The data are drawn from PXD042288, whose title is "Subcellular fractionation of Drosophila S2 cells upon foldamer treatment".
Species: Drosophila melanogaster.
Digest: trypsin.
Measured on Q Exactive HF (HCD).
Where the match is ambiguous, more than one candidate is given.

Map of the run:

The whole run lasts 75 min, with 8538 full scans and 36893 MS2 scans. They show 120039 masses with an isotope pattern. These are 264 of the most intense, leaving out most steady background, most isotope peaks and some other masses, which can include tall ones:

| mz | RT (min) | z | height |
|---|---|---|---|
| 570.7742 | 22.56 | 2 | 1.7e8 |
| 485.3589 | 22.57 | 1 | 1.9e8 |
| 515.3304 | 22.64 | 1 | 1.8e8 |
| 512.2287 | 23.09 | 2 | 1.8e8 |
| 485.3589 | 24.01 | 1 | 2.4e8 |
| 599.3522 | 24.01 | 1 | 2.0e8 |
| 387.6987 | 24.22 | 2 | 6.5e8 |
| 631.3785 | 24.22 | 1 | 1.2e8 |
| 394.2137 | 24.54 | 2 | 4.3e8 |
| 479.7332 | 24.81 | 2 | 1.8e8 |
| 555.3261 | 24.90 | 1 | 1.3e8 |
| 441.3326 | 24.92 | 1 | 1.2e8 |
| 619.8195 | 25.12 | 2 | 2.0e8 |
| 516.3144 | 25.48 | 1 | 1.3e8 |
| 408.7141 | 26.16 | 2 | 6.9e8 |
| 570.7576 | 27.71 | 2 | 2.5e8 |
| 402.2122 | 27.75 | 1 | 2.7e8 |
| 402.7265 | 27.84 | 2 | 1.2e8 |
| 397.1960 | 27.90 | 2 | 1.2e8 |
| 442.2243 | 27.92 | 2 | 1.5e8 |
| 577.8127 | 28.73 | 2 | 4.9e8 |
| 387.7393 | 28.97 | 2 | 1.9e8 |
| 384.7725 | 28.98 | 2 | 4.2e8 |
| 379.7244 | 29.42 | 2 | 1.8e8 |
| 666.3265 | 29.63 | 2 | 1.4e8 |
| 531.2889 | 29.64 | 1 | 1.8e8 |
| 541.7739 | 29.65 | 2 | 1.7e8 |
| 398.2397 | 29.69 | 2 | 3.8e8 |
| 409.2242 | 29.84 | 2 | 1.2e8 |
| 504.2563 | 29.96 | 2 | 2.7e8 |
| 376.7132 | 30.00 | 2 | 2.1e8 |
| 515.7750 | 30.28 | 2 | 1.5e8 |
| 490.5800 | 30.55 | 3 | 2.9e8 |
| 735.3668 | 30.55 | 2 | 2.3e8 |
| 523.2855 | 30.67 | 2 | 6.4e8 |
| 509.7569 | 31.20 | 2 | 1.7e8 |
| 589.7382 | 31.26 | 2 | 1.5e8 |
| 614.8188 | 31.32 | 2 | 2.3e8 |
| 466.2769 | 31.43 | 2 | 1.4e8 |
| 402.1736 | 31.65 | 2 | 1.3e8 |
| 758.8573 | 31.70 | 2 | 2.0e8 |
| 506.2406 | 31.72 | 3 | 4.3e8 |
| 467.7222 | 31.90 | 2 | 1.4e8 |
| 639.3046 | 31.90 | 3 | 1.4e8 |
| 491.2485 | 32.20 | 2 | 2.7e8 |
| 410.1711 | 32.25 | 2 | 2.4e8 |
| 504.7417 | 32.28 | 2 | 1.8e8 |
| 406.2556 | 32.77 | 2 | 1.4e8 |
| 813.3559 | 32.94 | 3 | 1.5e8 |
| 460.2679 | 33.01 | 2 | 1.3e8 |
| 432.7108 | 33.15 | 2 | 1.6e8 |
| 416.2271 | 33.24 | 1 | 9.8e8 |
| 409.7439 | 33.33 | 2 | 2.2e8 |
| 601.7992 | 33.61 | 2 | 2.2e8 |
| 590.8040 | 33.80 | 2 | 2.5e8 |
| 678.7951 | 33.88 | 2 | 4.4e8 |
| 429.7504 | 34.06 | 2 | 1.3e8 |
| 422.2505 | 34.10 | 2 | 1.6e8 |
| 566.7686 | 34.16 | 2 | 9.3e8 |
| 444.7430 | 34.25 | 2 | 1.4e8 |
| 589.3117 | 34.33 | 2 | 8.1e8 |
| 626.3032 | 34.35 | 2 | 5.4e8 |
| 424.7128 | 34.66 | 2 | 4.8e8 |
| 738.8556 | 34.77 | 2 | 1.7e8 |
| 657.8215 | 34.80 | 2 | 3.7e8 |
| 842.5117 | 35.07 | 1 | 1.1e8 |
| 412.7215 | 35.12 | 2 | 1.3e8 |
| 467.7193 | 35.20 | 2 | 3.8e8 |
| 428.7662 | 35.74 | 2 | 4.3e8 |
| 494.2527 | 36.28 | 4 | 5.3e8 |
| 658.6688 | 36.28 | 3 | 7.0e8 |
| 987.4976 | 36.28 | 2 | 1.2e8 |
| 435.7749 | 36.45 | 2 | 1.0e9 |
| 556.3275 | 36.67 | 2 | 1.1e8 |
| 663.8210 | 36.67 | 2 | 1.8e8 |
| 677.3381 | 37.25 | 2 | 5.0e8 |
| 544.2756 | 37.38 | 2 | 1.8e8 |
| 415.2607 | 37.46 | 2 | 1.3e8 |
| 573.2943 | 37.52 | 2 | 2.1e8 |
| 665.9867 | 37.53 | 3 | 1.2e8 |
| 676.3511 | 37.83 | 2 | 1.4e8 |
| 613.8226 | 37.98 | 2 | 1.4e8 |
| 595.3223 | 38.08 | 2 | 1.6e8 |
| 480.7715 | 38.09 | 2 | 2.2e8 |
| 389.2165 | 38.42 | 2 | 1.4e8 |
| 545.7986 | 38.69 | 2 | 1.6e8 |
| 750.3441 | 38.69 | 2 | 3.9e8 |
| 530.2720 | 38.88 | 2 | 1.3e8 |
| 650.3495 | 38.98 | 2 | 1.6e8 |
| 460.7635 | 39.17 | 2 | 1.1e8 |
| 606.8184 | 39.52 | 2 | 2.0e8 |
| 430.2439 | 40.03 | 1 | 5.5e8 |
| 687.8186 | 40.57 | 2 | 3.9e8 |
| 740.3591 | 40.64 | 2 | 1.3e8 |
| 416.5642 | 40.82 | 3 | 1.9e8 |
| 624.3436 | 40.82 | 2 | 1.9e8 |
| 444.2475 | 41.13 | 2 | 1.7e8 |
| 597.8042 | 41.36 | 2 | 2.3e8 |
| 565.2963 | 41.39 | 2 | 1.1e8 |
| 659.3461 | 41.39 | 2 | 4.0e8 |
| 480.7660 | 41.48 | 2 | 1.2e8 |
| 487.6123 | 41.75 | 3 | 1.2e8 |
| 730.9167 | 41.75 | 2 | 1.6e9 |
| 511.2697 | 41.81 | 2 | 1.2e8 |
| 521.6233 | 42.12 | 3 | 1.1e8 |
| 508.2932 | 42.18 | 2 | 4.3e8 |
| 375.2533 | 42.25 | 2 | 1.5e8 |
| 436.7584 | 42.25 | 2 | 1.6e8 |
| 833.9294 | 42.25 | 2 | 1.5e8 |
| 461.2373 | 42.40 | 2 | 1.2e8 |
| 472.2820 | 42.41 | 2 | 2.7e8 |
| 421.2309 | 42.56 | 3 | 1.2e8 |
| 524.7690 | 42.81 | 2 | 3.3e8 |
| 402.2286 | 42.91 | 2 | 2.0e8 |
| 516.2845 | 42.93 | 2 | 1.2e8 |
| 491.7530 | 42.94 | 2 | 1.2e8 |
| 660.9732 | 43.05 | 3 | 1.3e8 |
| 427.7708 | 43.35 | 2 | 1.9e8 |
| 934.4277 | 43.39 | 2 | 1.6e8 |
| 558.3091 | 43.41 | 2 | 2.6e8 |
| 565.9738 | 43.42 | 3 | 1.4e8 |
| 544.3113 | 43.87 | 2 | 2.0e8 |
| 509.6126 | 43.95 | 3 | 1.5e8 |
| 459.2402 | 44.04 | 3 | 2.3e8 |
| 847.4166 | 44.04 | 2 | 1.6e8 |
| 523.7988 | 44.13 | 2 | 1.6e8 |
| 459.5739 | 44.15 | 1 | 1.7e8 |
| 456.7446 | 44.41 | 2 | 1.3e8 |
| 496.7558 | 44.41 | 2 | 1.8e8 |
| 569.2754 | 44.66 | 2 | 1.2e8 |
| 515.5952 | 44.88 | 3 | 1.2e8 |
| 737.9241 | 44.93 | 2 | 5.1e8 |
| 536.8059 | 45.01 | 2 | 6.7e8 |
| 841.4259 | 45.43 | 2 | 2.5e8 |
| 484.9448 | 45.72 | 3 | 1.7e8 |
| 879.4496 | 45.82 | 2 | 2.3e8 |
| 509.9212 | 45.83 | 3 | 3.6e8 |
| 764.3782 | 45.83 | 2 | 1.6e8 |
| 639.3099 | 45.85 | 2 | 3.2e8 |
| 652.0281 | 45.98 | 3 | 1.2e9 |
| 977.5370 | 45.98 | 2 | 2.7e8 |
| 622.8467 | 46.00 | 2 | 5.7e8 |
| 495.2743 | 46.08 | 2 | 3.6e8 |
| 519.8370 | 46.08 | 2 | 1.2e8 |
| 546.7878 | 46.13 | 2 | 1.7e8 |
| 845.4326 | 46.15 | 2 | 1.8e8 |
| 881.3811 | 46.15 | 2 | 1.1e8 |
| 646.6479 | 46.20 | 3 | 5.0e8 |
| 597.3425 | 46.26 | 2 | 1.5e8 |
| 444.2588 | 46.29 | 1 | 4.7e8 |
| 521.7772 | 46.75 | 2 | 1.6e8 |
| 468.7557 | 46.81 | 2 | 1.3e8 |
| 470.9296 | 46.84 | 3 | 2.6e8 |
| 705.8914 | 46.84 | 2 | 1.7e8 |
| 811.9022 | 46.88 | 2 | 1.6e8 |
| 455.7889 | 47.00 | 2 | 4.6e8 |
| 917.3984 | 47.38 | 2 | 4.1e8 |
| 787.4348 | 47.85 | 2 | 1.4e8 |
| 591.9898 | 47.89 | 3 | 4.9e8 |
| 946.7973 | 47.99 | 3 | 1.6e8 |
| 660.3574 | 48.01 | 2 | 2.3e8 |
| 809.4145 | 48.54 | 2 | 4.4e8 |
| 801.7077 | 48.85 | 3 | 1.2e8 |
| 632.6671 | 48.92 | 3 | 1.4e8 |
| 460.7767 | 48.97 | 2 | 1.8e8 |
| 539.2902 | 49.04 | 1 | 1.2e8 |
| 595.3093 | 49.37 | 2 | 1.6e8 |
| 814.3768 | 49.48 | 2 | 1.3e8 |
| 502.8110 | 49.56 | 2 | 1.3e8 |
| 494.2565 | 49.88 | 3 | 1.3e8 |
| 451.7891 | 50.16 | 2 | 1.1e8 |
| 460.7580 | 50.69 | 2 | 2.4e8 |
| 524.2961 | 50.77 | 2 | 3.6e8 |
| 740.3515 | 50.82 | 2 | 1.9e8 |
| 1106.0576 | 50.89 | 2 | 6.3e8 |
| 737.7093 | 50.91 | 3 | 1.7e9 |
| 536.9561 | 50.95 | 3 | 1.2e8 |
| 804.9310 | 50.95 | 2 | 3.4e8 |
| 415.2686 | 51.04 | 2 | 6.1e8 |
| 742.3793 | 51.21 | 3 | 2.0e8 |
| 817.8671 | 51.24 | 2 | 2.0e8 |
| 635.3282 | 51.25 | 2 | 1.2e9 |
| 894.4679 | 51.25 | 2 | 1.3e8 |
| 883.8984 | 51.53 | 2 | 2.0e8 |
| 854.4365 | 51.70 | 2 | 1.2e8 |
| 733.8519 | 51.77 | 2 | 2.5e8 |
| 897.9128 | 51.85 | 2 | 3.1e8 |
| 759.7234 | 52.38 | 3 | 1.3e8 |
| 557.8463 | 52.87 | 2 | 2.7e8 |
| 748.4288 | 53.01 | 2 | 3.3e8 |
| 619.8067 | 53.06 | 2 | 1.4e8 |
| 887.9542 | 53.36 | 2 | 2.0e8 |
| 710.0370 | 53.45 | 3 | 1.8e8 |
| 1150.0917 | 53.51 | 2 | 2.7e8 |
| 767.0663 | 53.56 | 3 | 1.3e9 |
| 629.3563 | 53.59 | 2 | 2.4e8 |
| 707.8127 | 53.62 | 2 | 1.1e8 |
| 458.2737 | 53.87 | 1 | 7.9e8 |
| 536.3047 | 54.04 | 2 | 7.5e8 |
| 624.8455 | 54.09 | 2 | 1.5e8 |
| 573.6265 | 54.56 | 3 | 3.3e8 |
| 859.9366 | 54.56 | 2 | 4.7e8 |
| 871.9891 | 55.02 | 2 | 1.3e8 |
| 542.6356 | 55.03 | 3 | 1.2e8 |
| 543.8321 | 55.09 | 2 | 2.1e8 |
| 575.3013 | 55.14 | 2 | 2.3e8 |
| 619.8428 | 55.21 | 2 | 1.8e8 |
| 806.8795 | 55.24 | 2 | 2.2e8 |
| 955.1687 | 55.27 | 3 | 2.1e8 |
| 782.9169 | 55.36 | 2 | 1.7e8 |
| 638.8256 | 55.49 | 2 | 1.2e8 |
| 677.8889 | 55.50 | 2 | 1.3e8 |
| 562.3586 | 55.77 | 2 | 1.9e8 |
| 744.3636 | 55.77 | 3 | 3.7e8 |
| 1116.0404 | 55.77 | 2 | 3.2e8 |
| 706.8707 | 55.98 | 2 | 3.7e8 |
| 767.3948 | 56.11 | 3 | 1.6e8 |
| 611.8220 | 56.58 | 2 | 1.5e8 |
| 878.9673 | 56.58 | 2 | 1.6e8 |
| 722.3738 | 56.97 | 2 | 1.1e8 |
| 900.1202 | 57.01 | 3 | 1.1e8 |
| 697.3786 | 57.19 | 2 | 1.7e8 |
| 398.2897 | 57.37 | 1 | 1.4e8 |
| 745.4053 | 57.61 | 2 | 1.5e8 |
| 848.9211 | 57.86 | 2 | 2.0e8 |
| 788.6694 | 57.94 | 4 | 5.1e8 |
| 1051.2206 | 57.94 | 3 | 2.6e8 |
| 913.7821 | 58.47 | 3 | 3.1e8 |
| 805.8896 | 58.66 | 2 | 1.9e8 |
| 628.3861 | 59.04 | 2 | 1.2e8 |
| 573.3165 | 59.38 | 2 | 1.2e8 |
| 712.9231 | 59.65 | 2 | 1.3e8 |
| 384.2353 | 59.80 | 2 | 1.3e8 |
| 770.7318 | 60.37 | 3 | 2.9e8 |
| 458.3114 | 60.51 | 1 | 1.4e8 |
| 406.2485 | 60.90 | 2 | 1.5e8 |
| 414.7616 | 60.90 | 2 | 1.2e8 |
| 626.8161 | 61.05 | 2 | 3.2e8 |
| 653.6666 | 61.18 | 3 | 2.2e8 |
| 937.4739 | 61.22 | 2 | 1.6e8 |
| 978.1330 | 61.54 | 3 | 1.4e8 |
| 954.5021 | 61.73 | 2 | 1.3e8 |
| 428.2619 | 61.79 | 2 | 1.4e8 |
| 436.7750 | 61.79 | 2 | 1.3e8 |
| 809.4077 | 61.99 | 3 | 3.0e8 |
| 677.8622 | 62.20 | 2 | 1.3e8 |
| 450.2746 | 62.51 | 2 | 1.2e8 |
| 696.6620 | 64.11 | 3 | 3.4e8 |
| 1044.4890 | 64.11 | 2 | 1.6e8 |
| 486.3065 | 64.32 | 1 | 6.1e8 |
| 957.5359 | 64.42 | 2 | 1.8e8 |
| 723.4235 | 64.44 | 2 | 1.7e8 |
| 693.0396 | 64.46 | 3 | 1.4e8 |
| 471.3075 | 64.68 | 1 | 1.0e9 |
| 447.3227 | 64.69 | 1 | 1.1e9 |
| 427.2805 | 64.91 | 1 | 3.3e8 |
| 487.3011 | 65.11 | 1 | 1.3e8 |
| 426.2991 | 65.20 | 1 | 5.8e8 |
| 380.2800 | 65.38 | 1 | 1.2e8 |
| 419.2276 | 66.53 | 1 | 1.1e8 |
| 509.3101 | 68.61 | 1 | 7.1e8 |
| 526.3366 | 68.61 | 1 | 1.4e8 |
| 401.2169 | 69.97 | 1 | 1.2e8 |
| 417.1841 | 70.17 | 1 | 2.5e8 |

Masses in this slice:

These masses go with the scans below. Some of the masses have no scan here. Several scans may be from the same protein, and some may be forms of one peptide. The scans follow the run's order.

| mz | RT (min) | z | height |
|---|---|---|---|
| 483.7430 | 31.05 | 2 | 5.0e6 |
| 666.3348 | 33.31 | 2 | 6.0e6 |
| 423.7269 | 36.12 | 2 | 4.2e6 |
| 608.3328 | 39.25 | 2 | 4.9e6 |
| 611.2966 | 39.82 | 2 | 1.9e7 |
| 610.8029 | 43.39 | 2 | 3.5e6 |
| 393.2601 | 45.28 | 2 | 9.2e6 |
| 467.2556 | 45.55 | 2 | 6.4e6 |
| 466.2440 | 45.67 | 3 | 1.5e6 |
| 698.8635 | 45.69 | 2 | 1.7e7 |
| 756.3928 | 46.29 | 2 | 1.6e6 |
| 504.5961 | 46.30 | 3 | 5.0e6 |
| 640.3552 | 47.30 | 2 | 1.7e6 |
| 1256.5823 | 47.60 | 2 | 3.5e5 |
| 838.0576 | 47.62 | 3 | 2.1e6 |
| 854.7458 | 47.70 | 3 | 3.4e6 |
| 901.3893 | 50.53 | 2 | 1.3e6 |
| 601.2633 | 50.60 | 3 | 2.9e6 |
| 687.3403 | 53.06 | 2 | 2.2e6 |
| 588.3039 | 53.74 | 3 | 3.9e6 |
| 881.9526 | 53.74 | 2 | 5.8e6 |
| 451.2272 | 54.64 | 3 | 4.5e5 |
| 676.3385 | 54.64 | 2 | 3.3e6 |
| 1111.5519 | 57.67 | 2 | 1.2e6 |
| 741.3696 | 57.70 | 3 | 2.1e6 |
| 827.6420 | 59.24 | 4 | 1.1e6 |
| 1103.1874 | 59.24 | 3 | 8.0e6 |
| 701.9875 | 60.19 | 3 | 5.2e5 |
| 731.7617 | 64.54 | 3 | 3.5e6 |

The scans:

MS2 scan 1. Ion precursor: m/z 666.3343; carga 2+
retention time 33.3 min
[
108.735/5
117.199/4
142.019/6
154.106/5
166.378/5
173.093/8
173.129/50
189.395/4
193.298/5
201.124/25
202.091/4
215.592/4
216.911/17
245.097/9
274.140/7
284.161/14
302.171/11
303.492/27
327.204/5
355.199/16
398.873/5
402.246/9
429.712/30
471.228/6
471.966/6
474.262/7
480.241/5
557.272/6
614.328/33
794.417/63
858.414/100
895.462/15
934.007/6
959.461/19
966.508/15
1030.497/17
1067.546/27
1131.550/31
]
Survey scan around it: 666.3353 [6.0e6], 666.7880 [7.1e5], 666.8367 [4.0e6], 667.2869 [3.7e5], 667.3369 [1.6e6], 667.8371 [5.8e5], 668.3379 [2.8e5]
Matched peaks: internal TA at 173.093 | a2 at 173.129 | b2 at 201.124 | internal PM[Oxidation] at 245.097 | internal TAT at 274.140 | b3-H2O at 284.161 | b3 at 302.171 | b4-H2O at 355.199 | y3 at 402.246 | y7++ at 429.712 | y8-H2O++ at 471.228 | b5 at 474.262 | y8++ at 480.241 | y10-H2O++ at 557.272 | y5 at 614.328 | y7-CH4SO at 794.417 | y7 at 858.414 | y8-CH4SO at 895.462 | y8 at 959.461 | y9-CH4SO at 966.508 | y9 at 1030.497 | y10-CH4SO at 1067.546 | y10 at 1131.550
Possible identities:
1. TVTATPM[Oxidation]PDNLR | high, 99%
From: LP16188p (Rpt4-RA, C1C3F8)

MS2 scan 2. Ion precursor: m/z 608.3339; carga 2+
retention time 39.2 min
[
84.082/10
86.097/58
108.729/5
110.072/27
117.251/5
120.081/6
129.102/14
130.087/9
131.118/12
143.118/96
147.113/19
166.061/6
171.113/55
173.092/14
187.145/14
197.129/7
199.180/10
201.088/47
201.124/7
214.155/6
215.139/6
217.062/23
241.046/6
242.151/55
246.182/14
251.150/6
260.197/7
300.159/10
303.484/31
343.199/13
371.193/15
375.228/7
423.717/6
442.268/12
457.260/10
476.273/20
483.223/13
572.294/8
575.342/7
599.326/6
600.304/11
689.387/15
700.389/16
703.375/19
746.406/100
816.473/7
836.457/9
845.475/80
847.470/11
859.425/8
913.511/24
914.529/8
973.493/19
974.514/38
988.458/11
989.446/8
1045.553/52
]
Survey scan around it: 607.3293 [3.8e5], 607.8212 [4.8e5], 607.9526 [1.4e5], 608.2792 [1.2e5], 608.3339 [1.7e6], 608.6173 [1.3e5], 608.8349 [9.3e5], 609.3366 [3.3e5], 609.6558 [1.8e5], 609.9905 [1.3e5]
Matched peaks: K-NH3 immonium at 84.082 | L/I immonium at 86.097 | y1-H2O at 129.102 | y1-NH3 at 130.087 | a2 at 143.118 | y1 at 147.113 | b2 at 171.113 | internal AE-CO at 173.092 | internal AE at 201.088 | internal VT at 201.124 | a3 at 214.155 | b3 at 242.151 | y2 at 246.182 | internal AEV at 300.159 | a4 at 343.199 | b4 at 371.193 | y3 at 375.228 | y4 at 476.273 | y5 at 575.342 | p-H2O++ at 599.326 | y6 at 689.387 | y7 at 746.406 | y8 at 845.475 | y9 at 974.514 | y10 at 1045.553
Possible identities:
1. GIAEVGNVTEVK | high, 99%
From: Glycogen phosphorylase (Glyp, Q9XTL9)

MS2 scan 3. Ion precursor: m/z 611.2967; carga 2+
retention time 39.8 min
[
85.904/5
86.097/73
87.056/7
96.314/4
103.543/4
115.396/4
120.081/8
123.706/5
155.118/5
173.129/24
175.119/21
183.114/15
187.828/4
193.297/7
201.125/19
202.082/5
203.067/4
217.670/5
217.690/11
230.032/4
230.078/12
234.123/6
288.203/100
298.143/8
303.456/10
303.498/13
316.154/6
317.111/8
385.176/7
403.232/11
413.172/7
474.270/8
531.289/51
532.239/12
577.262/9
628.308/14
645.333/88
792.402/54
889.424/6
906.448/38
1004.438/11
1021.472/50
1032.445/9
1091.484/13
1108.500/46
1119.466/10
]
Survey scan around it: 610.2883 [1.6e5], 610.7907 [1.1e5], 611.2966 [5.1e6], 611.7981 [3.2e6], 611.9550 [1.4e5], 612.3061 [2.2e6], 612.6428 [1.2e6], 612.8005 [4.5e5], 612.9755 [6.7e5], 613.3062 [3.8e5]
Matched peaks: L/I immonium at 86.097 | N immonium at 87.056 | F immonium at 120.081 | a2 at 173.129 | y1 at 175.119 | b2-H2O at 183.114 | b2 at 201.125 | internal DN-CO at 202.082 | internal SD at 203.067 | internal DN at 230.078 | y2 at 288.203 | b3-H2O at 298.143 | b3 at 316.154 | internal SDN at 317.111 | y3 at 403.232 | b4-NH3 at 413.172 | y4 at 474.270 | y5 at 531.289 | b5 at 577.262 | y6-NH3 at 628.308 | y6 at 645.333 | y7 at 792.402 | y8-NH3 at 889.424 | y8 at 906.448 | y9-NH3 at 1004.438 | y9 at 1021.472 | y10-NH3 at 1091.484 | y10 at 1108.500
Possible identities:
1. LSDNFNGADLR | high, 99%
From: LP16188p (Rpt4-RA, C1C3F8)

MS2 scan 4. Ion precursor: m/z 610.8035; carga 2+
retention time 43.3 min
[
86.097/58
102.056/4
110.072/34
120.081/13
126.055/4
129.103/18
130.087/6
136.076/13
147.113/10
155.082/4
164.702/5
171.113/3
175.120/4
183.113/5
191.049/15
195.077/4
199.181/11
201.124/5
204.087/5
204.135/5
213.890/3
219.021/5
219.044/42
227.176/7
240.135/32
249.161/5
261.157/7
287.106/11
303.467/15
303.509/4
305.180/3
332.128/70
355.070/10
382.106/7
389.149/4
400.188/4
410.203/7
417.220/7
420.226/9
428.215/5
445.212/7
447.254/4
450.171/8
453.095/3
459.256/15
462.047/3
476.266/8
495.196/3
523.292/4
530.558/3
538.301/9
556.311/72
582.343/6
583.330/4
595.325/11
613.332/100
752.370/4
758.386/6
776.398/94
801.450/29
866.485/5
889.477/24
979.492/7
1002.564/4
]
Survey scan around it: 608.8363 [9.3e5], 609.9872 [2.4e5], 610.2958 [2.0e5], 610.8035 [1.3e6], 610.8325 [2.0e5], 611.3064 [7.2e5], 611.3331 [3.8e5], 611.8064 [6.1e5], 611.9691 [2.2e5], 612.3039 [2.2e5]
Matched peaks: L/I immonium at 86.097 | y1-H2O at 129.103 | y1-NH3 at 130.087 | Y immonium at 136.076 | y1 at 147.113 | internal GP at 155.082 | a2 at 191.049 | internal LL-CO at 199.181 | y2 at 204.135 | b2 at 219.044 | internal LL at 227.176 | y3 at 305.180 | b3 at 332.128 | internal PPGTG at 410.203 | a4 at 417.220 | b4 at 445.212 | y5 at 459.256 | y6-H2O at 538.301 | y6 at 556.311 | y7-H2O at 595.325 | y7 at 613.332 | y8-H2O at 758.386 | y8 at 776.398 | y9 at 889.477 | y10 at 1002.564
Possible identities:
1. GC[+58.0055]LLYGPPGTGK | fairly high, 90%
From: LP16188p (Rpt4-RA, C1C3F8)

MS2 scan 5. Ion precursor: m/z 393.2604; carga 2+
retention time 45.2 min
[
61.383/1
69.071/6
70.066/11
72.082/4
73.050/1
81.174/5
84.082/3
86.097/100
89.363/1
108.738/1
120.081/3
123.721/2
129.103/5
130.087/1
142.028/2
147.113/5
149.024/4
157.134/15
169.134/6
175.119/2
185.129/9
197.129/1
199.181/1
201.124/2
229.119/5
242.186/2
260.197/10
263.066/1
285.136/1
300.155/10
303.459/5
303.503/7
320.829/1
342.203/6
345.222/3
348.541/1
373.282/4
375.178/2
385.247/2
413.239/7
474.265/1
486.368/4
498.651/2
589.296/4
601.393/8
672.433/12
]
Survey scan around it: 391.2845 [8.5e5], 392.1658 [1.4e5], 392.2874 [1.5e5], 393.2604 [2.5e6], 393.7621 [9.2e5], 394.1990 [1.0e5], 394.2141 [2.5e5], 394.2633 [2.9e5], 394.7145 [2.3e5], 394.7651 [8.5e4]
Matched peaks: K-NH3 immonium at 84.082 | L/I immonium at 86.097 | y1-H2O at 129.103 | y1-NH3 at 130.087 | y1 at 147.113 | a2 at 157.134 | b2 at 185.129 | internal DI-CO at 201.124 | internal DI at 229.119 | y2-H2O at 242.186 | y2 at 260.197 | b3 at 300.155 | internal DIL at 342.203 | y3 at 373.282 | a4 at 385.247 | b4 at 413.239 | y4 at 486.368 | y5 at 601.393 | y6 at 672.433
Possible identities:
1. IADILLK | high, 98%
From: Glycogen phosphorylase (Glyp, Q9XTL9) (or a close relative)

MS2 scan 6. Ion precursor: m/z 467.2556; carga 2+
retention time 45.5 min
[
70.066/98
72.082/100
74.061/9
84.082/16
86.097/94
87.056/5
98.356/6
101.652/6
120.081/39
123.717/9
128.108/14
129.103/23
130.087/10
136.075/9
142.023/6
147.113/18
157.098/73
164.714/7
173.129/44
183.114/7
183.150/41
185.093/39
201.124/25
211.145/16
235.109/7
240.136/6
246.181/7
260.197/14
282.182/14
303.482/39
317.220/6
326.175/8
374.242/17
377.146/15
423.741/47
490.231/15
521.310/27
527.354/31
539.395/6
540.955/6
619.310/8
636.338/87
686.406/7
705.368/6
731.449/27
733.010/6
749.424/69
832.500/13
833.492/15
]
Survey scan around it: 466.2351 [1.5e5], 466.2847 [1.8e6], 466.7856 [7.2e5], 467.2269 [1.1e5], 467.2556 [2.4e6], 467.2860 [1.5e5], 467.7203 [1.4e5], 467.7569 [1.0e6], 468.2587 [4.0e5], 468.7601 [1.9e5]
Matched peaks: P immonium at 70.066 | K-NH3 immonium at 84.082 | L/I immonium at 86.097 | N immonium at 87.056 | F immonium at 120.081 | y1-H2O at 129.103 | y1-NH3 at 130.087 | y1 at 147.113 | a2 at 157.098 | internal PI-CO at 183.150 | b2 at 185.093 | internal PI at 211.145 | y2 at 260.197 | internal PID at 326.175 | y3 at 374.242 | internal DFN at 377.146 | y7++ at 423.741 | internal IDFN at 490.231 | y4 at 521.310 | y5-NH3 at 619.310 | y5 at 636.338 | y6 at 749.424
Possible identities:
1. SPIDFNLK | high, 99%
From: Glycogen phosphorylase (Glyp, Q9XTL9)
Likely co-fragmented peptide: VTGFPLAVK, charge 2, m/z 466.28; its peaks: b2 at 201.124 | y2 at 246.181 | y3 at 317.220 | y5 at 527.354 | y7 at 731.449 | y8 at 832.500

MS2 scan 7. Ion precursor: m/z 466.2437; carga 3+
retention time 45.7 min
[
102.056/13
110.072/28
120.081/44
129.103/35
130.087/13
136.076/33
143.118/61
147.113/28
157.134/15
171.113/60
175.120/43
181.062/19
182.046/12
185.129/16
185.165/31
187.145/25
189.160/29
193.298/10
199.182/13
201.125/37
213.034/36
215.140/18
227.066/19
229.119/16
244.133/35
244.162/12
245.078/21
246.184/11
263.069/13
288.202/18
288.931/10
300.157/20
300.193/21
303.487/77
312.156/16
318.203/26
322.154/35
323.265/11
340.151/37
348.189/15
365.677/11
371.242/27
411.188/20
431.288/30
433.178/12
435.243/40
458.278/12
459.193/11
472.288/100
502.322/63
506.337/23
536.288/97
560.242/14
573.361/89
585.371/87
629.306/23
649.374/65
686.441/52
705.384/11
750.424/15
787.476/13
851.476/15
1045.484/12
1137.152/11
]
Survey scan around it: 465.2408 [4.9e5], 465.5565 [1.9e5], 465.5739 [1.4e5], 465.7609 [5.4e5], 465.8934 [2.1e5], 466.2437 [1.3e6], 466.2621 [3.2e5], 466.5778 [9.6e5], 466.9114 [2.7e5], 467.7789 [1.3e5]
Matched peaks: a2 at 143.118 | b2 at 171.113 | y1 at 175.120 | internal ALD at 300.157 | y2 at 322.154 | y3-CH4SO at 371.242 | y3 at 435.243 | y4-CH4SO at 472.288 | y4 at 536.288 | y5-CH4SO at 585.371 | b6-H2O at 629.306 | y5 at 649.374 | y6 at 750.424 | y7-CH4SO at 787.476 | y7 at 851.476
Possible identities:
1. VALDM[Oxidation]TTLTIM[Oxidation]R | high, 99%
From: LP16188p (Rpt4-RA, C1C3F8)

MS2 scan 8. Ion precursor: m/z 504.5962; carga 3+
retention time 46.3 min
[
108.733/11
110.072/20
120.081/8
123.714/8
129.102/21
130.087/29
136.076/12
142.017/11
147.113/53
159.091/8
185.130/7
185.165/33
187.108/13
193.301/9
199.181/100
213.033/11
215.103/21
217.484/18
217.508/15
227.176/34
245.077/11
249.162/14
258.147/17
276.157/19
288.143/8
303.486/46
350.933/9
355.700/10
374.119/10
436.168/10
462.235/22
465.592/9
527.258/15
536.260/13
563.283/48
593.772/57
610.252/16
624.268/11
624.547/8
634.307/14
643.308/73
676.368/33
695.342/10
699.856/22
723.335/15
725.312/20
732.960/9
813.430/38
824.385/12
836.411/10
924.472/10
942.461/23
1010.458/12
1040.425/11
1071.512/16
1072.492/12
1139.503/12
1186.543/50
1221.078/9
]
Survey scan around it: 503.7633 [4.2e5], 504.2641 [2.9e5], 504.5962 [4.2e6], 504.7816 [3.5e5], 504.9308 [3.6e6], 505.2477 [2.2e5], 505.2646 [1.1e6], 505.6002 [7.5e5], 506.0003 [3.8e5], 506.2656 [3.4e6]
Matched peaks: H immonium at 110.072 | y1-H2O at 129.102 | y1-NH3 at 130.087 | y1 at 147.113 | W immonium at 159.091 | internal VD-CO at 187.108 | a2 at 199.181 | internal VD at 215.103 | b2 at 227.176 | internal DE at 245.077 | y2-H2O at 258.147 | y2 at 276.157 | internal DEE at 374.119 | y3 at 462.235 | y8-H2O++ at 527.258 | y8++ at 536.260 | y4 at 563.283 | y9++ at 593.772 | y10-H2O++ at 634.307 | y10++ at 643.308 | y5 at 676.368 | y11++ at 699.856 | y6 at 813.430 | b7 at 836.411 | y7-H2O at 924.472 | y7 at 942.461 | y8 at 1071.512 | y9 at 1186.543
Possible identities:
1. ILVDEEHLTWEK | high, 99%
From: Glycogen phosphorylase (Glyp, Q9XTL9)

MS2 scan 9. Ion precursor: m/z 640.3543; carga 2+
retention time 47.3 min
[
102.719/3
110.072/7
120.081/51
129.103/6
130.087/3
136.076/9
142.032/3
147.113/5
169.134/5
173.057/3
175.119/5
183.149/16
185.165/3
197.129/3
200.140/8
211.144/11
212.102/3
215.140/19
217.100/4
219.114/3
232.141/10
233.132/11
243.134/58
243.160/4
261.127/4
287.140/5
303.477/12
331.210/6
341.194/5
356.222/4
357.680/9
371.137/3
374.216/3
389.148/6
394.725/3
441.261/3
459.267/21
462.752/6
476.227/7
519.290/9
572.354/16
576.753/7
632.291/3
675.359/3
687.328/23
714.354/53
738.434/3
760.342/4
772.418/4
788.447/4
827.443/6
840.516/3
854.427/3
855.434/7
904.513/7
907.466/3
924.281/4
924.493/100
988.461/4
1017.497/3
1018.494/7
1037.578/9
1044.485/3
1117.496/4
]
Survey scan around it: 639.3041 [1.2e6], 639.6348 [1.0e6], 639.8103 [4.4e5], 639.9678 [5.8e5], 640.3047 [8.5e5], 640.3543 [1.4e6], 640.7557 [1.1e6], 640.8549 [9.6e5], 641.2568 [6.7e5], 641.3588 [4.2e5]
Matched peaks: y1 at 175.119 | internal IP-CO at 183.149 | internal IP at 211.144 | internal PN at 212.102 | a2 at 215.140 | b2 at 243.134 | b3 at 356.222 | y6++ at 357.680 | y3 at 374.216 | y8++ at 462.752 | y9++ at 519.290 | y6 at 714.354 | y7 at 827.443 | y8-NH3 at 907.466 | y8 at 924.493 | y9 at 1037.578
Possible identities:
1. IEIPLPNEQAR | high, 99%
From: LP16188p (Rpt4-RA, C1C3F8)

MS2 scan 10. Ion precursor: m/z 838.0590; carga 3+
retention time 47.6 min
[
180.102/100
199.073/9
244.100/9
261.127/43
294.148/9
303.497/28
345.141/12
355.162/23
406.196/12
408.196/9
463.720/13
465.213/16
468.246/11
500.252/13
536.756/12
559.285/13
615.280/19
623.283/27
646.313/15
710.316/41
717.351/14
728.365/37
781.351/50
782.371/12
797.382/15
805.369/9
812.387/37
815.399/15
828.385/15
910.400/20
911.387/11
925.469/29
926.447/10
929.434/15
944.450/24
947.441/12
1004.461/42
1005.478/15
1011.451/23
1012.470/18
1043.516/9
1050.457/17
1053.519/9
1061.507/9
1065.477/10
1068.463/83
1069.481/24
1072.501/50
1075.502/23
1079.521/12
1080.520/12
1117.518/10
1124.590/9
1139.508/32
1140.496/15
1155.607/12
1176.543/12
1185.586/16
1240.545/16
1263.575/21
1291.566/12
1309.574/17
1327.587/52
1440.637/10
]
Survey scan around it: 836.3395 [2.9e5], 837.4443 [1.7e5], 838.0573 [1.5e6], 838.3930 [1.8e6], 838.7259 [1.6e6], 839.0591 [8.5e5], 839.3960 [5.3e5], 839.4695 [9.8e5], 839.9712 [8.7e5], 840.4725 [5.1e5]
Matched peaks: b2 at 261.127 | y2 at 294.148 | internal SEQ at 345.141 | internal PAAD at 355.162 | y3 at 408.196 | y4 at 465.213 | internal PAADL at 468.246 | b5 at 500.252 | y6-CH4SO at 559.285 | b6 at 615.280 | y6 at 623.283 | y7-CH4SO at 646.313 | y7 at 710.316 | y8-CH4SO at 717.351 | b7 at 728.365 | y8 at 781.351 | b8-H2O at 797.382 | b8 at 815.399 | y9 at 910.400 | b9 at 944.450 | y10-CH4SO at 947.441 | y11-CH4SO at 1004.461 | y10 at 1011.451 | y11-H2O at 1050.457 | y11 at 1068.463 | y22-NH3++ at 1069.481 | b10 at 1072.501 | y12-CH4SO at 1075.502 | y23-H2O++ at 1117.518 | y12 at 1139.508 | b11 at 1185.586 | y13 at 1240.545 | y14-H2O at 1309.574 | y14 at 1327.587
Possible identities:
1. IM[Oxidation]PAADLSEQISTAGTEASGTGNM[Oxidation]K | high, 99%
From: Glycogen phosphorylase (Glyp, Q9XTL9)

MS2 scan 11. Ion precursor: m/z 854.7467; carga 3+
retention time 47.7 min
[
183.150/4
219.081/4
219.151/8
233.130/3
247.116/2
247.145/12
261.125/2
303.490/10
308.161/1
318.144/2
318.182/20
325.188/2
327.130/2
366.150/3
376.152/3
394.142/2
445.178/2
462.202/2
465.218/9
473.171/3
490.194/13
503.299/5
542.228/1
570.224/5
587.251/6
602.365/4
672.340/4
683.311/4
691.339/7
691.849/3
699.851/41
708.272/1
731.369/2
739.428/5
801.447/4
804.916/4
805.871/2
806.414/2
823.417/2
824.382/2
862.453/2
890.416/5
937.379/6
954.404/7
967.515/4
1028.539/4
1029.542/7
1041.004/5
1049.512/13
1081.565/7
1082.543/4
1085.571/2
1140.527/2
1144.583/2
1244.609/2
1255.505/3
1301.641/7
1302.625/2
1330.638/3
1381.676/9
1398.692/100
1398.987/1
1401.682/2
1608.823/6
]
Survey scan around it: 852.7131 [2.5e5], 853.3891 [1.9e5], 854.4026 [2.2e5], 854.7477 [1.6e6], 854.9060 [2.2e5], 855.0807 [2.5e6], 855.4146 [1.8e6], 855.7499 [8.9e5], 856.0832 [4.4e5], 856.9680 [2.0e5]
Matched peaks: internal AM[Oxidation] at 219.081 | a2 at 219.151 | internal PY-CO at 233.130 | b2 at 247.145 | internal PY at 261.125 | internal PGY at 318.144 | b3 at 318.182 | internal NPI at 325.188 | internal DNP at 327.130 | internal FAM[Oxidation] at 366.150 | internal PYD at 376.152 | b4 at 465.218 | internal PYDN at 490.194 | y4 at 503.299 | internal PYDNP at 587.251 | y5 at 602.365 | y12-NH3++ at 691.339 | y12++ at 699.851 | y6 at 739.428 | y14++ at 804.916 | b8-NH3 at 937.379 | b8 at 954.404 | y8 at 967.515 | y18-NH3++ at 1041.004 | y18++ at 1049.512 | y9 at 1081.565 | y10 at 1244.609 | y11 at 1301.641 | y12-NH3 at 1381.676 | y12 at 1398.692 | y14 at 1608.823
Possible identities:
1. VFAM[Oxidation]PYDNPIPGYNNNHVNTLR | high, 99%
From: Glycogen phosphorylase (Glyp, Q9XTL9)

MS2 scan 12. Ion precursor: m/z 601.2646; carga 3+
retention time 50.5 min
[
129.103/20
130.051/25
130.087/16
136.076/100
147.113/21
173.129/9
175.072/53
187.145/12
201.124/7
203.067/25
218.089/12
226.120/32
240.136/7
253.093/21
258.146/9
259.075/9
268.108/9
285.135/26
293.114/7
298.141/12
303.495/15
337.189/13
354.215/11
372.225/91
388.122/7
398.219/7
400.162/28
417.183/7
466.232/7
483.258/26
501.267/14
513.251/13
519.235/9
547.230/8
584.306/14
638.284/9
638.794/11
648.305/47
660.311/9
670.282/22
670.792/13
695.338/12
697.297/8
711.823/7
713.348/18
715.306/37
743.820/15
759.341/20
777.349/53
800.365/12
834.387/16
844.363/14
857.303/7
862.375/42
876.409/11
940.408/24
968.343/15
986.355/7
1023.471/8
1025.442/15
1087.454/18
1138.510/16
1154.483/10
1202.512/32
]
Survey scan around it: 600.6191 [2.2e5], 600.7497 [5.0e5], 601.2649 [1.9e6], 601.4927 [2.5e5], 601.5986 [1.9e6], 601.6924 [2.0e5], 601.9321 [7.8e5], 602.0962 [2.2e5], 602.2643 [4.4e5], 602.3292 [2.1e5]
Matched peaks: y1-H2O at 129.103 | y1-NH3 at 130.087 | Y immonium at 136.076 | y1 at 147.113 | internal SL-CO at 173.129 | a2 at 175.072 | internal SL at 201.124 | b2 at 203.067 | internal PQ at 226.120 | internal HD at 253.093 | y2-NH3 at 258.146 | internal FH at 285.135 | internal YE at 293.114 | b3-H2O at 298.141 | y3-H2O at 354.215 | y3 at 372.225 | internal LFH at 398.219 | internal FHD at 400.162 | y4-H2O at 483.258 | y4 at 501.267 | internal LFHD at 513.251 | internal FHDF at 547.230 | y5-CH4SO at 584.306 | y10-CH4SO++ at 638.284 | y5 at 648.305 | y10++ at 670.282 | b6-H2O at 697.297 | y11-CH4SO++ at 711.823 | y6-CH4SO at 713.348 | b6 at 715.306 | y11++ at 743.820 | y6-H2O at 759.341 | y6 at 777.349 | y12++ at 800.365 | b7-H2O at 844.363 | b7 at 862.375 | y7-CH4SO at 876.409 | y7 at 940.408 | b8 at 1025.442 | y9-CH4SO at 1138.510 | b9 at 1154.483 | y9 at 1202.512
Possible identities:
1. DSLFHDFYEM[Oxidation]EPQK | high, 99%
From: Glycogen phosphorylase (Glyp, Q9XTL9)

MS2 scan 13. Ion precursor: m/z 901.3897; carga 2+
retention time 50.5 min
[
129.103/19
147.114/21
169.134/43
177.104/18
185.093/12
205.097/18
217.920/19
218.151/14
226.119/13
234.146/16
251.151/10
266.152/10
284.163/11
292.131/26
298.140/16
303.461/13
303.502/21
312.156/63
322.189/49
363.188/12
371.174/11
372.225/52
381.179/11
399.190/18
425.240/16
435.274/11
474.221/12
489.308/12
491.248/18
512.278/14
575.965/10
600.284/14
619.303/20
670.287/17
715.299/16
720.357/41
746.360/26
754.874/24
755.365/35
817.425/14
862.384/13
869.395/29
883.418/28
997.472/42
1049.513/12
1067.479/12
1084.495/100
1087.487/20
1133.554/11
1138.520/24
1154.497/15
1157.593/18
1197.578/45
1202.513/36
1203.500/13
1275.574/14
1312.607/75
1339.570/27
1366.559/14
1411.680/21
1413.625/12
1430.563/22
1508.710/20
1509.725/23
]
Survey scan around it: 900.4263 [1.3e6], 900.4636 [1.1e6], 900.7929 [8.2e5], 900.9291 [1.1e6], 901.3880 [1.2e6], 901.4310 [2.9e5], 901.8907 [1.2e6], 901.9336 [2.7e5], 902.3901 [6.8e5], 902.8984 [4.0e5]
Same neutral mass as scan 12, at another charge and at about the same time. The peaks in common include scan 12's b6, b7, b9, y1, y3, y9 and y10++.
Matched peaks: y1-H2O at 129.103 | y1 at 147.114 | b3-H2O at 298.140 | y3 at 372.225 | b5 at 600.284 | y10++ at 670.287 | b6 at 715.299 | b7 at 862.384 | p-CH4SO++ at 869.395 | y8 at 1087.487 | y9-CH4SO at 1138.520 | b9 at 1154.497 | y9 at 1202.513 | y10-CH4SO at 1275.574 | y10 at 1339.570 | b11-CH4SO at 1366.559 | b11 at 1430.563
Possible identities:
1. DSLFHDFYEM[Oxidation]EPQK | high, 99%
From: Glycogen phosphorylase (Glyp, Q9XTL9)

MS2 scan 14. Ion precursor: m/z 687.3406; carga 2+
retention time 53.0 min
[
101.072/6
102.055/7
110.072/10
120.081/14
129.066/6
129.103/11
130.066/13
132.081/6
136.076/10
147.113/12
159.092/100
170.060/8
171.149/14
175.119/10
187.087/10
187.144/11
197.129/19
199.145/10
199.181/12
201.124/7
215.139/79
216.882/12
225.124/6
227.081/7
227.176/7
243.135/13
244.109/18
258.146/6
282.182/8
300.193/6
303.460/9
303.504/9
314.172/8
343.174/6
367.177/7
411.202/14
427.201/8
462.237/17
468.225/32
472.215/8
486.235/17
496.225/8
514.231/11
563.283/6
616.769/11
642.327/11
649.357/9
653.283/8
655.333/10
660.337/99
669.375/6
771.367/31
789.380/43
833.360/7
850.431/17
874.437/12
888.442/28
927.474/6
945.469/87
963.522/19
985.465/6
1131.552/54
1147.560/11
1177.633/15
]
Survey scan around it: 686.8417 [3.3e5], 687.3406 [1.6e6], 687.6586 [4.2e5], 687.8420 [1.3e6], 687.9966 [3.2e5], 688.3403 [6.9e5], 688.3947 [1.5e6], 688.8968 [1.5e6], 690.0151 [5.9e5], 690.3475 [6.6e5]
Matched peaks: a1 at 102.055 | y1-H2O at 129.103 | y1 at 147.113 | W immonium at 159.092 | a2 at 215.139 | b2-H2O at 225.124 | b2 at 243.135 | internal WG at 244.109 | y2-H2O at 258.146 | b3-H2O at 411.202 | y3 at 462.237 | b4-H2O at 468.225 | b4 at 486.235 | internal EPTW at 514.231 | y4 at 563.283 | y5-H2O at 642.327 | y5 at 660.337 | y6-H2O at 771.367 | y6 at 789.380 | y7 at 888.442 | y8 at 945.469 | y9 at 1131.552
Possible identities:
1. EIWGVEPTWEK | high, 99%
From: Glycogen phosphorylase (Glyp, Q9XTL9)

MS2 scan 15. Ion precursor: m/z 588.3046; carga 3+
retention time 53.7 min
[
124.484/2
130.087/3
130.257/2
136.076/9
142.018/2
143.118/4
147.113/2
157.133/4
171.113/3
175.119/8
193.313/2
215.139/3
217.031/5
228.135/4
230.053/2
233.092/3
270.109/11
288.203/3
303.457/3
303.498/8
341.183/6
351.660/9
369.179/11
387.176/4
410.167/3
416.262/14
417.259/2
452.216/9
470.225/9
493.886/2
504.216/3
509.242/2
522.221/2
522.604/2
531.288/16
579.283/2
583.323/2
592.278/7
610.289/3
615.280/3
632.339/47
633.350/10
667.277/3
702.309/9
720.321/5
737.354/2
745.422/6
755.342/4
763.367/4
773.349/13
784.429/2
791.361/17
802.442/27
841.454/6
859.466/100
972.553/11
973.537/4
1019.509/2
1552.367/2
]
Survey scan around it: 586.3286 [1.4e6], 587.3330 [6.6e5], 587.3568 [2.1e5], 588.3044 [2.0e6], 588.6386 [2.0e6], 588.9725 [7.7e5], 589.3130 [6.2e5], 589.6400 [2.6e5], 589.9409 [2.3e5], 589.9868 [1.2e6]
Matched peaks: Y immonium at 136.076 | internal IG-CO at 143.118 | internal IG at 171.113 | y1 at 175.119 | internal LT at 215.139 | internal IGG at 228.135 | b3 at 270.109 | y2 at 288.203 | a4 at 341.183 | b4 at 369.179 | y3 at 416.262 | b5-H2O at 452.216 | b5 at 470.225 | y4 at 531.288 | b6-H2O at 615.280 | y5 at 632.339 | b7-H2O at 702.309 | b7 at 720.321 | y6 at 745.422 | a8 at 763.367 | b8-H2O at 773.349 | y7-H2O at 784.429 | b8 at 791.361 | y7 at 802.442 | y8-H2O at 841.454 | y8 at 859.466 | y9 at 972.553
Possible identities:
1. PGDVTYSAIGGLTDQIR | high, 99%
From: LP16188p (Rpt4-RA, C1C3F8)

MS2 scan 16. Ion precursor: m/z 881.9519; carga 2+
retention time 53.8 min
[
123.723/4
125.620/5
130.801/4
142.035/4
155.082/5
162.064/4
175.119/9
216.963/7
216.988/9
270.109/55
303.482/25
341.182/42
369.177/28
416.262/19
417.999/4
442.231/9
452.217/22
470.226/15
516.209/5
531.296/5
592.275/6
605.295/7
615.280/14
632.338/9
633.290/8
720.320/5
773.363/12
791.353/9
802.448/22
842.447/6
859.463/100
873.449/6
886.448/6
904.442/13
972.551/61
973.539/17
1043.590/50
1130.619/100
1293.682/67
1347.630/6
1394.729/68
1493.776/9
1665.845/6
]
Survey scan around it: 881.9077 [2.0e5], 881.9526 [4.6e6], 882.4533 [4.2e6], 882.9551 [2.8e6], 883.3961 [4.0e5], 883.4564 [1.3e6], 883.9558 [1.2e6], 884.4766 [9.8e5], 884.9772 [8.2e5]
Same neutral mass as scan 15, at another charge and at about the same time. Recurring here: scan 15's b8, y1, y3, y4, y5, y7, y8 and y9.
Matched peaks: b2 at 155.082 | y1 at 175.119 | b3 at 270.109 | a4 at 341.182 | b4 at 369.177 | y3 at 416.262 | a5 at 442.231 | b5-H2O at 452.217 | b5 at 470.226 | y4 at 531.296 | a6 at 605.295 | b6-H2O at 615.280 | y5 at 632.338 | b6 at 633.290 | b7 at 720.320 | b8 at 791.353 | y7 at 802.448 | y8-NH3 at 842.447 | y8 at 859.463 | p-NH3++ at 873.449 | b9 at 904.442 | y9 at 972.551 | y10 at 1043.590 | y11 at 1130.619 | y12 at 1293.682 | b14 at 1347.630 | y13 at 1394.729 | y16 at 1665.845
Possible identities:
1. PGDVTYSAIGGLTDQIR | high, 99%
From: LP16188p (Rpt4-RA, C1C3F8)

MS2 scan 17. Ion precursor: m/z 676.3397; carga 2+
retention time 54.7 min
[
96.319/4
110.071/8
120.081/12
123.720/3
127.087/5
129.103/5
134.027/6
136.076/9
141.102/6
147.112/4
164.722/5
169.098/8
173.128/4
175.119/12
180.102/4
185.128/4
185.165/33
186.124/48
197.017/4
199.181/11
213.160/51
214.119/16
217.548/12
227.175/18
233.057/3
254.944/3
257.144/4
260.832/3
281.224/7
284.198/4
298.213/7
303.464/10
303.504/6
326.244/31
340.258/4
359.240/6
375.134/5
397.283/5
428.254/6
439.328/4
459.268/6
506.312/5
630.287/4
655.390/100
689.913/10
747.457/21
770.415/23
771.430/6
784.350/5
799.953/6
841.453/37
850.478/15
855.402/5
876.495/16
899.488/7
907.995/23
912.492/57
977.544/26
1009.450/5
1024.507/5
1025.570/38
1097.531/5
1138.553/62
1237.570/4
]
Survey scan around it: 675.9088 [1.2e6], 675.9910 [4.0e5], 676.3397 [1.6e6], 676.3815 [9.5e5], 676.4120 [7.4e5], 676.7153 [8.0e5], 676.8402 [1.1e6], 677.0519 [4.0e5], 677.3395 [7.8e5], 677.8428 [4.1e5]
Matched peaks: F immonium at 120.081 | y1 at 175.119 | a2 at 186.124 | b2 at 214.119 | y3 at 359.240 | b3 at 375.134 | y4 at 506.312 | y7 at 747.457 | y8 at 876.495 | y9 at 977.544 | y10 at 1138.553
Possible identities:
1. NVC[+58.0055]TEAGLFAIR | fairly high, 90%
From: LP16188p (Rpt4-RA, C1C3F8)

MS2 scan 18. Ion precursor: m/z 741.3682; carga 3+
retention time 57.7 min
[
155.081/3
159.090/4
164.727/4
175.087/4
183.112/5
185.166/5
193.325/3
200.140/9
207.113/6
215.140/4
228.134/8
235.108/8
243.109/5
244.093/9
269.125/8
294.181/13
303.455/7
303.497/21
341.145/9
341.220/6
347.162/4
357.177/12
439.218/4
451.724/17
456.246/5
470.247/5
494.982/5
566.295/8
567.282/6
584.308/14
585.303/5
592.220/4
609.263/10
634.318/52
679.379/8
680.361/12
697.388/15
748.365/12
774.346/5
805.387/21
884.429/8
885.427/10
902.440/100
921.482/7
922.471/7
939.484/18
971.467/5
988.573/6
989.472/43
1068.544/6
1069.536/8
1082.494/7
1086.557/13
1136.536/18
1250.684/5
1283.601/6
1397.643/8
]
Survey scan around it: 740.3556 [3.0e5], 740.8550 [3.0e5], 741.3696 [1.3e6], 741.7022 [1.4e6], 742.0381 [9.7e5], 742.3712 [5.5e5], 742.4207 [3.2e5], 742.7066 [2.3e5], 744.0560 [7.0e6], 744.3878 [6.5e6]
Matched peaks: internal PG at 155.081 | a2 at 200.140 | internal FS-CO at 207.113 | b2 at 228.134 | internal FS at 235.108 | internal QGG at 243.109 | internal DQ at 244.093 | internal PGN at 269.125 | y2 at 294.181 | internal PNE at 341.145 | b3 at 341.220 | internal IDQ at 357.177 | b4-NH3 at 439.218 | y8++ at 451.724 | b4 at 456.246 | b5-H2O at 566.295 | b5-NH3 at 567.282 | b5 at 584.308 | internal PGNPNE at 609.263 | y5 at 634.318 | b6-H2O at 679.379 | b6-NH3 at 680.361 | b6 at 697.388 | y6 at 748.365 | y7 at 805.387 | y8-H2O at 884.429 | y8-NH3 at 885.427 | y8 at 902.440 | b9-H2O at 921.482 | b9-NH3 at 922.471 | b9 at 939.484 | y9-H2O at 971.467 | y9 at 989.472 | b10-H2O at 1068.544 | b10-NH3 at 1069.536 | b10 at 1086.557 | y10 at 1136.536 | y11 at 1283.601 | y13 at 1397.643
Possible identities:
1. QVIDQIQGGFFSPGNPNEFK | high, 99%
From: Glycogen phosphorylase (Glyp, Q9XTL9)

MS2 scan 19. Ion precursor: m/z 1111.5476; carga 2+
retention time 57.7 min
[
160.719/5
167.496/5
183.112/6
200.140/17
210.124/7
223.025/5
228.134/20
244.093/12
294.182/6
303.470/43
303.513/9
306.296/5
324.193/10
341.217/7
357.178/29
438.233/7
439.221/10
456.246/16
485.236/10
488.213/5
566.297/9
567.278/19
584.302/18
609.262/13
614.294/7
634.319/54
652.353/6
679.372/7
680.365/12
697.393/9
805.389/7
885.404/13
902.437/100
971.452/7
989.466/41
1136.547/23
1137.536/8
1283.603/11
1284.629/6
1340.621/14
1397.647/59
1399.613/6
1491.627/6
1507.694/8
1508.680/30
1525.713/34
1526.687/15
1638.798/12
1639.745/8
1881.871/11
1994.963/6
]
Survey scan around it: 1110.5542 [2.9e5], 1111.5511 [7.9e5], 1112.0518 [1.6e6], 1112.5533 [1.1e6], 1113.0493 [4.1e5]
The same neutral mass as scan 18, in a different charge state and at about the same time. Shared peaks include scan 18's y2, y5, y7, y8, y9, y10, y11 and y13.
Matched peaks: a2 at 200.140 | b2-H2O at 210.124 | b2 at 228.134 | internal DQ at 244.093 | y2 at 294.182 | b3-NH3 at 324.193 | b3 at 341.217 | internal IDQ at 357.178 | b4-H2O at 438.233 | b4-NH3 at 439.221 | b4 at 456.246 | internal DQIQ at 485.236 | internal PNEF at 488.213 | b5-H2O at 566.297 | b5-NH3 at 567.278 | b5 at 584.302 | internal PGNPNE at 609.262 | y5 at 634.319 | b6-H2O at 679.372 | b6-NH3 at 680.365 | b6 at 697.393 | y7 at 805.389 | y8-NH3 at 885.404 | y8 at 902.437 | y9-H2O at 971.452 | y9 at 989.466 | y10 at 1136.547 | y11 at 1283.603 | y12 at 1340.621 | y13 at 1397.647 | y14-H2O at 1507.694 | y14-NH3 at 1508.680 | y14 at 1525.713 | y15 at 1638.798 | y17 at 1881.871 | y18 at 1994.963
Possible identities:
1. QVIDQIQGGFFSPGNPNEFK | high, 99%
From: Glycogen phosphorylase (Glyp, Q9XTL9)

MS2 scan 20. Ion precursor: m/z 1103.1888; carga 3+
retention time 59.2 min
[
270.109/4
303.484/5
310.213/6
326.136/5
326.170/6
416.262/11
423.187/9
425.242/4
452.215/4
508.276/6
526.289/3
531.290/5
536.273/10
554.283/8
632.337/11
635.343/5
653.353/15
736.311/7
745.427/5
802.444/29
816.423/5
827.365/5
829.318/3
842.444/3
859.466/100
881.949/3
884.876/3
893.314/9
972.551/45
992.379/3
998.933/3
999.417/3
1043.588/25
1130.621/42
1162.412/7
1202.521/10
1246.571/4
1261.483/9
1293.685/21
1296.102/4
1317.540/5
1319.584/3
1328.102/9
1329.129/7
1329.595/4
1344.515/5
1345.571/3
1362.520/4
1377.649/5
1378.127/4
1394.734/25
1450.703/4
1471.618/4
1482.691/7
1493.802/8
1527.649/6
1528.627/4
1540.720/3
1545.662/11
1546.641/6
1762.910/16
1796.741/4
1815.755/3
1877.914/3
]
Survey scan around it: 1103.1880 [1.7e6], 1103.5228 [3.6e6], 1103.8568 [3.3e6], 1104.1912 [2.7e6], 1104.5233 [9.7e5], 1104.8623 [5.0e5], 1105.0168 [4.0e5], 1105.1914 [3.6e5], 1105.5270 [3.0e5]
Against scan 15, the neutral mass is about 1544.65 Da heavier. Shared peaks include that scan's y3, y4, y5, y6, y7, y8 and y9.
Matched peaks: internal DPG at 270.109 | internal PLV at 310.213 | b3-H2O at 326.136 | internal DPL at 326.170 | y3 at 416.262 | b4-H2O at 423.187 | internal VDPL at 425.242 | a5 at 526.289 | y4 at 531.290 | b5-H2O at 536.273 | b5 at 554.283 | y5 at 632.337 | b6-H2O at 635.343 | b6 at 653.353 | y6 at 745.427 | y7 at 802.444 | b7 at 816.423 | y8-NH3 at 842.444 | y8 at 859.466 | y17++ at 881.949 | y9 at 972.551 | b18-H2O++ at 998.933 | b18-NH3++ at 999.417 | y10 at 1043.588 | y11 at 1130.621 | y23++ at 1246.571 | y12 at 1293.685 | y24-CH4SO++ at 1296.102 | y24-NH3++ at 1319.584 | y24++ at 1328.102 | b25-H2O++ at 1329.595 | y25++ at 1377.649 | y13 at 1394.734 | y27-CH4SO++ at 1450.703 | y27++ at 1482.691 | y14 at 1493.802 | b13-H2O at 1527.649 | b13-NH3 at 1528.627 | b13 at 1545.662 | y17 at 1762.910 | b16-H2O at 1796.741 | y18 at 1877.914
Possible identities:
1. EVDPLVYNM[Oxidation]SHEDPGDVTYSAIGGLTDQIR | high, 99%
From: LP16188p (Rpt4-RA, C1C3F8)

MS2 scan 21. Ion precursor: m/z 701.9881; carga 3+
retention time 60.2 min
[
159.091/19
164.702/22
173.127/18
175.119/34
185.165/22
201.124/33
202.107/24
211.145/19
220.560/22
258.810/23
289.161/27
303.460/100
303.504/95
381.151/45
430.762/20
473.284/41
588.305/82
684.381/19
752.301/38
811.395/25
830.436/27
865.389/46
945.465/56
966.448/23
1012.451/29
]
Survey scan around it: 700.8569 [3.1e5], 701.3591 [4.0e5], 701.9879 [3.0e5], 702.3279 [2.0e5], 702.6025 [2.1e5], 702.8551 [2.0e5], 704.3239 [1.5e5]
Matched peaks: y1 at 175.119 | y3 at 289.161 | b3 at 381.151 | y5 at 473.284 | y6 at 588.305 | b6 at 752.301 | y8 at 830.436 | b7 at 865.389 | y9 at 945.465 | b8 at 1012.451
Possible identities:
1. DHQPC[+58.0055]IIFM[+15.9949]DEIDAIGGR | fairly high, 90%
From: LP16188p (Rpt4-RA, C1C3F8)

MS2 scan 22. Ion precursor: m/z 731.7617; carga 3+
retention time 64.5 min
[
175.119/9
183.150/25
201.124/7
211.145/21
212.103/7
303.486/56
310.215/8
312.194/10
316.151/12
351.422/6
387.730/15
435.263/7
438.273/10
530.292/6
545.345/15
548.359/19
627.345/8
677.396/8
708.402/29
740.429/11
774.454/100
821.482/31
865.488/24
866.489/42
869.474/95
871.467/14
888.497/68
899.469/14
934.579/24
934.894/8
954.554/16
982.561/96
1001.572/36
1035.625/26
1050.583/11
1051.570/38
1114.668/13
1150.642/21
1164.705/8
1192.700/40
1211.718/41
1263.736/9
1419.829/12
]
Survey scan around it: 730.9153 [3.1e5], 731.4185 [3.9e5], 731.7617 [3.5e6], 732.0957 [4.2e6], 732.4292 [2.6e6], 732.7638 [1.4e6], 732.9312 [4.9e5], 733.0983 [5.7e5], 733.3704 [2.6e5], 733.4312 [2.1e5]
Matched peaks: y1 at 175.119 | internal LP-CO at 183.150 | internal LP at 211.145 | internal NP at 212.103 | y6++ at 387.730 | internal PLLN at 438.273 | y4 at 548.359 | b5 at 627.345 | y5 at 677.396 | b6 at 740.429 | y6 at 774.454 | b7 at 869.474 | y7-NH3 at 871.467 | y7 at 888.497 | b8 at 982.561 | y8 at 1001.572 | y9 at 1114.668 | a10 at 1164.705 | b10 at 1192.700 | y10 at 1211.718 | b12 at 1419.829
Possible identities:
1. ELREVIELPLLNPELFLR | high, 99%
From: LP16188p (Rpt4-RA, C1C3F8)

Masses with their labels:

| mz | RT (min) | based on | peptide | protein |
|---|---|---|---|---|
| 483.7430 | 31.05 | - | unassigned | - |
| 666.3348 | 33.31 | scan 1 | TVTATPM[Oxidation]PDNLR | Rpt4-RA |
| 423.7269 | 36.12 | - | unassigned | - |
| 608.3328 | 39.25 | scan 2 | GIAEVGNVTEVK | Glyp |
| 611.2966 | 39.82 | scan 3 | LSDNFNGADLR | Rpt4-RA |
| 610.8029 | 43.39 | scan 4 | GC[+58.0055]LLYGPPGTGK | Rpt4-RA |
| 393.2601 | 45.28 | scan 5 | IADILLK | Glyp (or a close relative) |
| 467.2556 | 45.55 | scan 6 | SPIDFNLK | Glyp |
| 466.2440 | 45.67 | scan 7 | VALDM[Oxidation]TTLTIM[Oxidation]R | Rpt4-RA |
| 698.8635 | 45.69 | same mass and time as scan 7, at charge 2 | VALDM[Oxidation]TTLTIM[Oxidation]R | Rpt4-RA |
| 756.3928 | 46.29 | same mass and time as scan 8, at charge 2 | ILVDEEHLTWEK | Glyp |
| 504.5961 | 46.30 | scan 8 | ILVDEEHLTWEK | Glyp |
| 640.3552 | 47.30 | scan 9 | IEIPLPNEQAR | Rpt4-RA |
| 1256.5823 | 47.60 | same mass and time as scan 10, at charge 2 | IM[Oxidation]PAADLSEQISTAGTEASGTGNM[Oxidation]K | Glyp |
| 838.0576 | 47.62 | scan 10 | IM[Oxidation]PAADLSEQISTAGTEASGTGNM[Oxidation]K | Glyp |
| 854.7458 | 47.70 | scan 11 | VFAM[Oxidation]PYDNPIPGYNNNHVNTLR | Glyp |
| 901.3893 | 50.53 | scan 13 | DSLFHDFYEM[Oxidation]EPQK | Glyp |
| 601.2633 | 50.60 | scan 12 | DSLFHDFYEM[Oxidation]EPQK | Glyp |
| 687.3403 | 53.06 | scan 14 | EIWGVEPTWEK | Glyp |
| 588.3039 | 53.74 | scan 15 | PGDVTYSAIGGLTDQIR | Rpt4-RA |
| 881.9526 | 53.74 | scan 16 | PGDVTYSAIGGLTDQIR | Rpt4-RA |
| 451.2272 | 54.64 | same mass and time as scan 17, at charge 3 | NVC[+58.0055]TEAGLFAIR | Rpt4-RA |
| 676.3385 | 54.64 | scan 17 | NVC[+58.0055]TEAGLFAIR | Rpt4-RA |
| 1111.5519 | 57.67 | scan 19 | QVIDQIQGGFFSPGNPNEFK | Glyp |
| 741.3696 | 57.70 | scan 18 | QVIDQIQGGFFSPGNPNEFK | Glyp |
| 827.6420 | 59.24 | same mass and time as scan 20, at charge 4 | EVDPLVYNM[Oxidation]SHEDPGDVTYSAIGGLTDQIR | Rpt4-RA |
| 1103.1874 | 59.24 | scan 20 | EVDPLVYNM[Oxidation]SHEDPGDVTYSAIGGLTDQIR | Rpt4-RA |
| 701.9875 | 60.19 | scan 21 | DHQPC[+58.0055]IIFM[+15.9949]DEIDAIGGR | Rpt4-RA |
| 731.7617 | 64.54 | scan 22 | ELREVIELPLLNPELFLR | Rpt4-RA |

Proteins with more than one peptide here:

- Scans 1, 3, 4, 7, 9, 15, 16, 17, 20, 21 and 22: 10 peptides of LP16188p (Rpt4-RA, C1C3F8). These scans cover residues 11-22, 115-126, 131-178, 186-197, 241-258, 316-326 and 351-373 of its 406 residues.
- Scans 2, 5, 6, 8, 10, 11, 12, 13, 14, 18 and 19: 9 peptides of Glycogen phosphorylase (Glyp, Q9XTL9). These scans cover residues 18-29, 222-243, 249-256, 353-364, 466-479, 657-681, 741-760, 762-768 and 824-834 of its 844 residues. 1 of the peptides could also come from a close relative.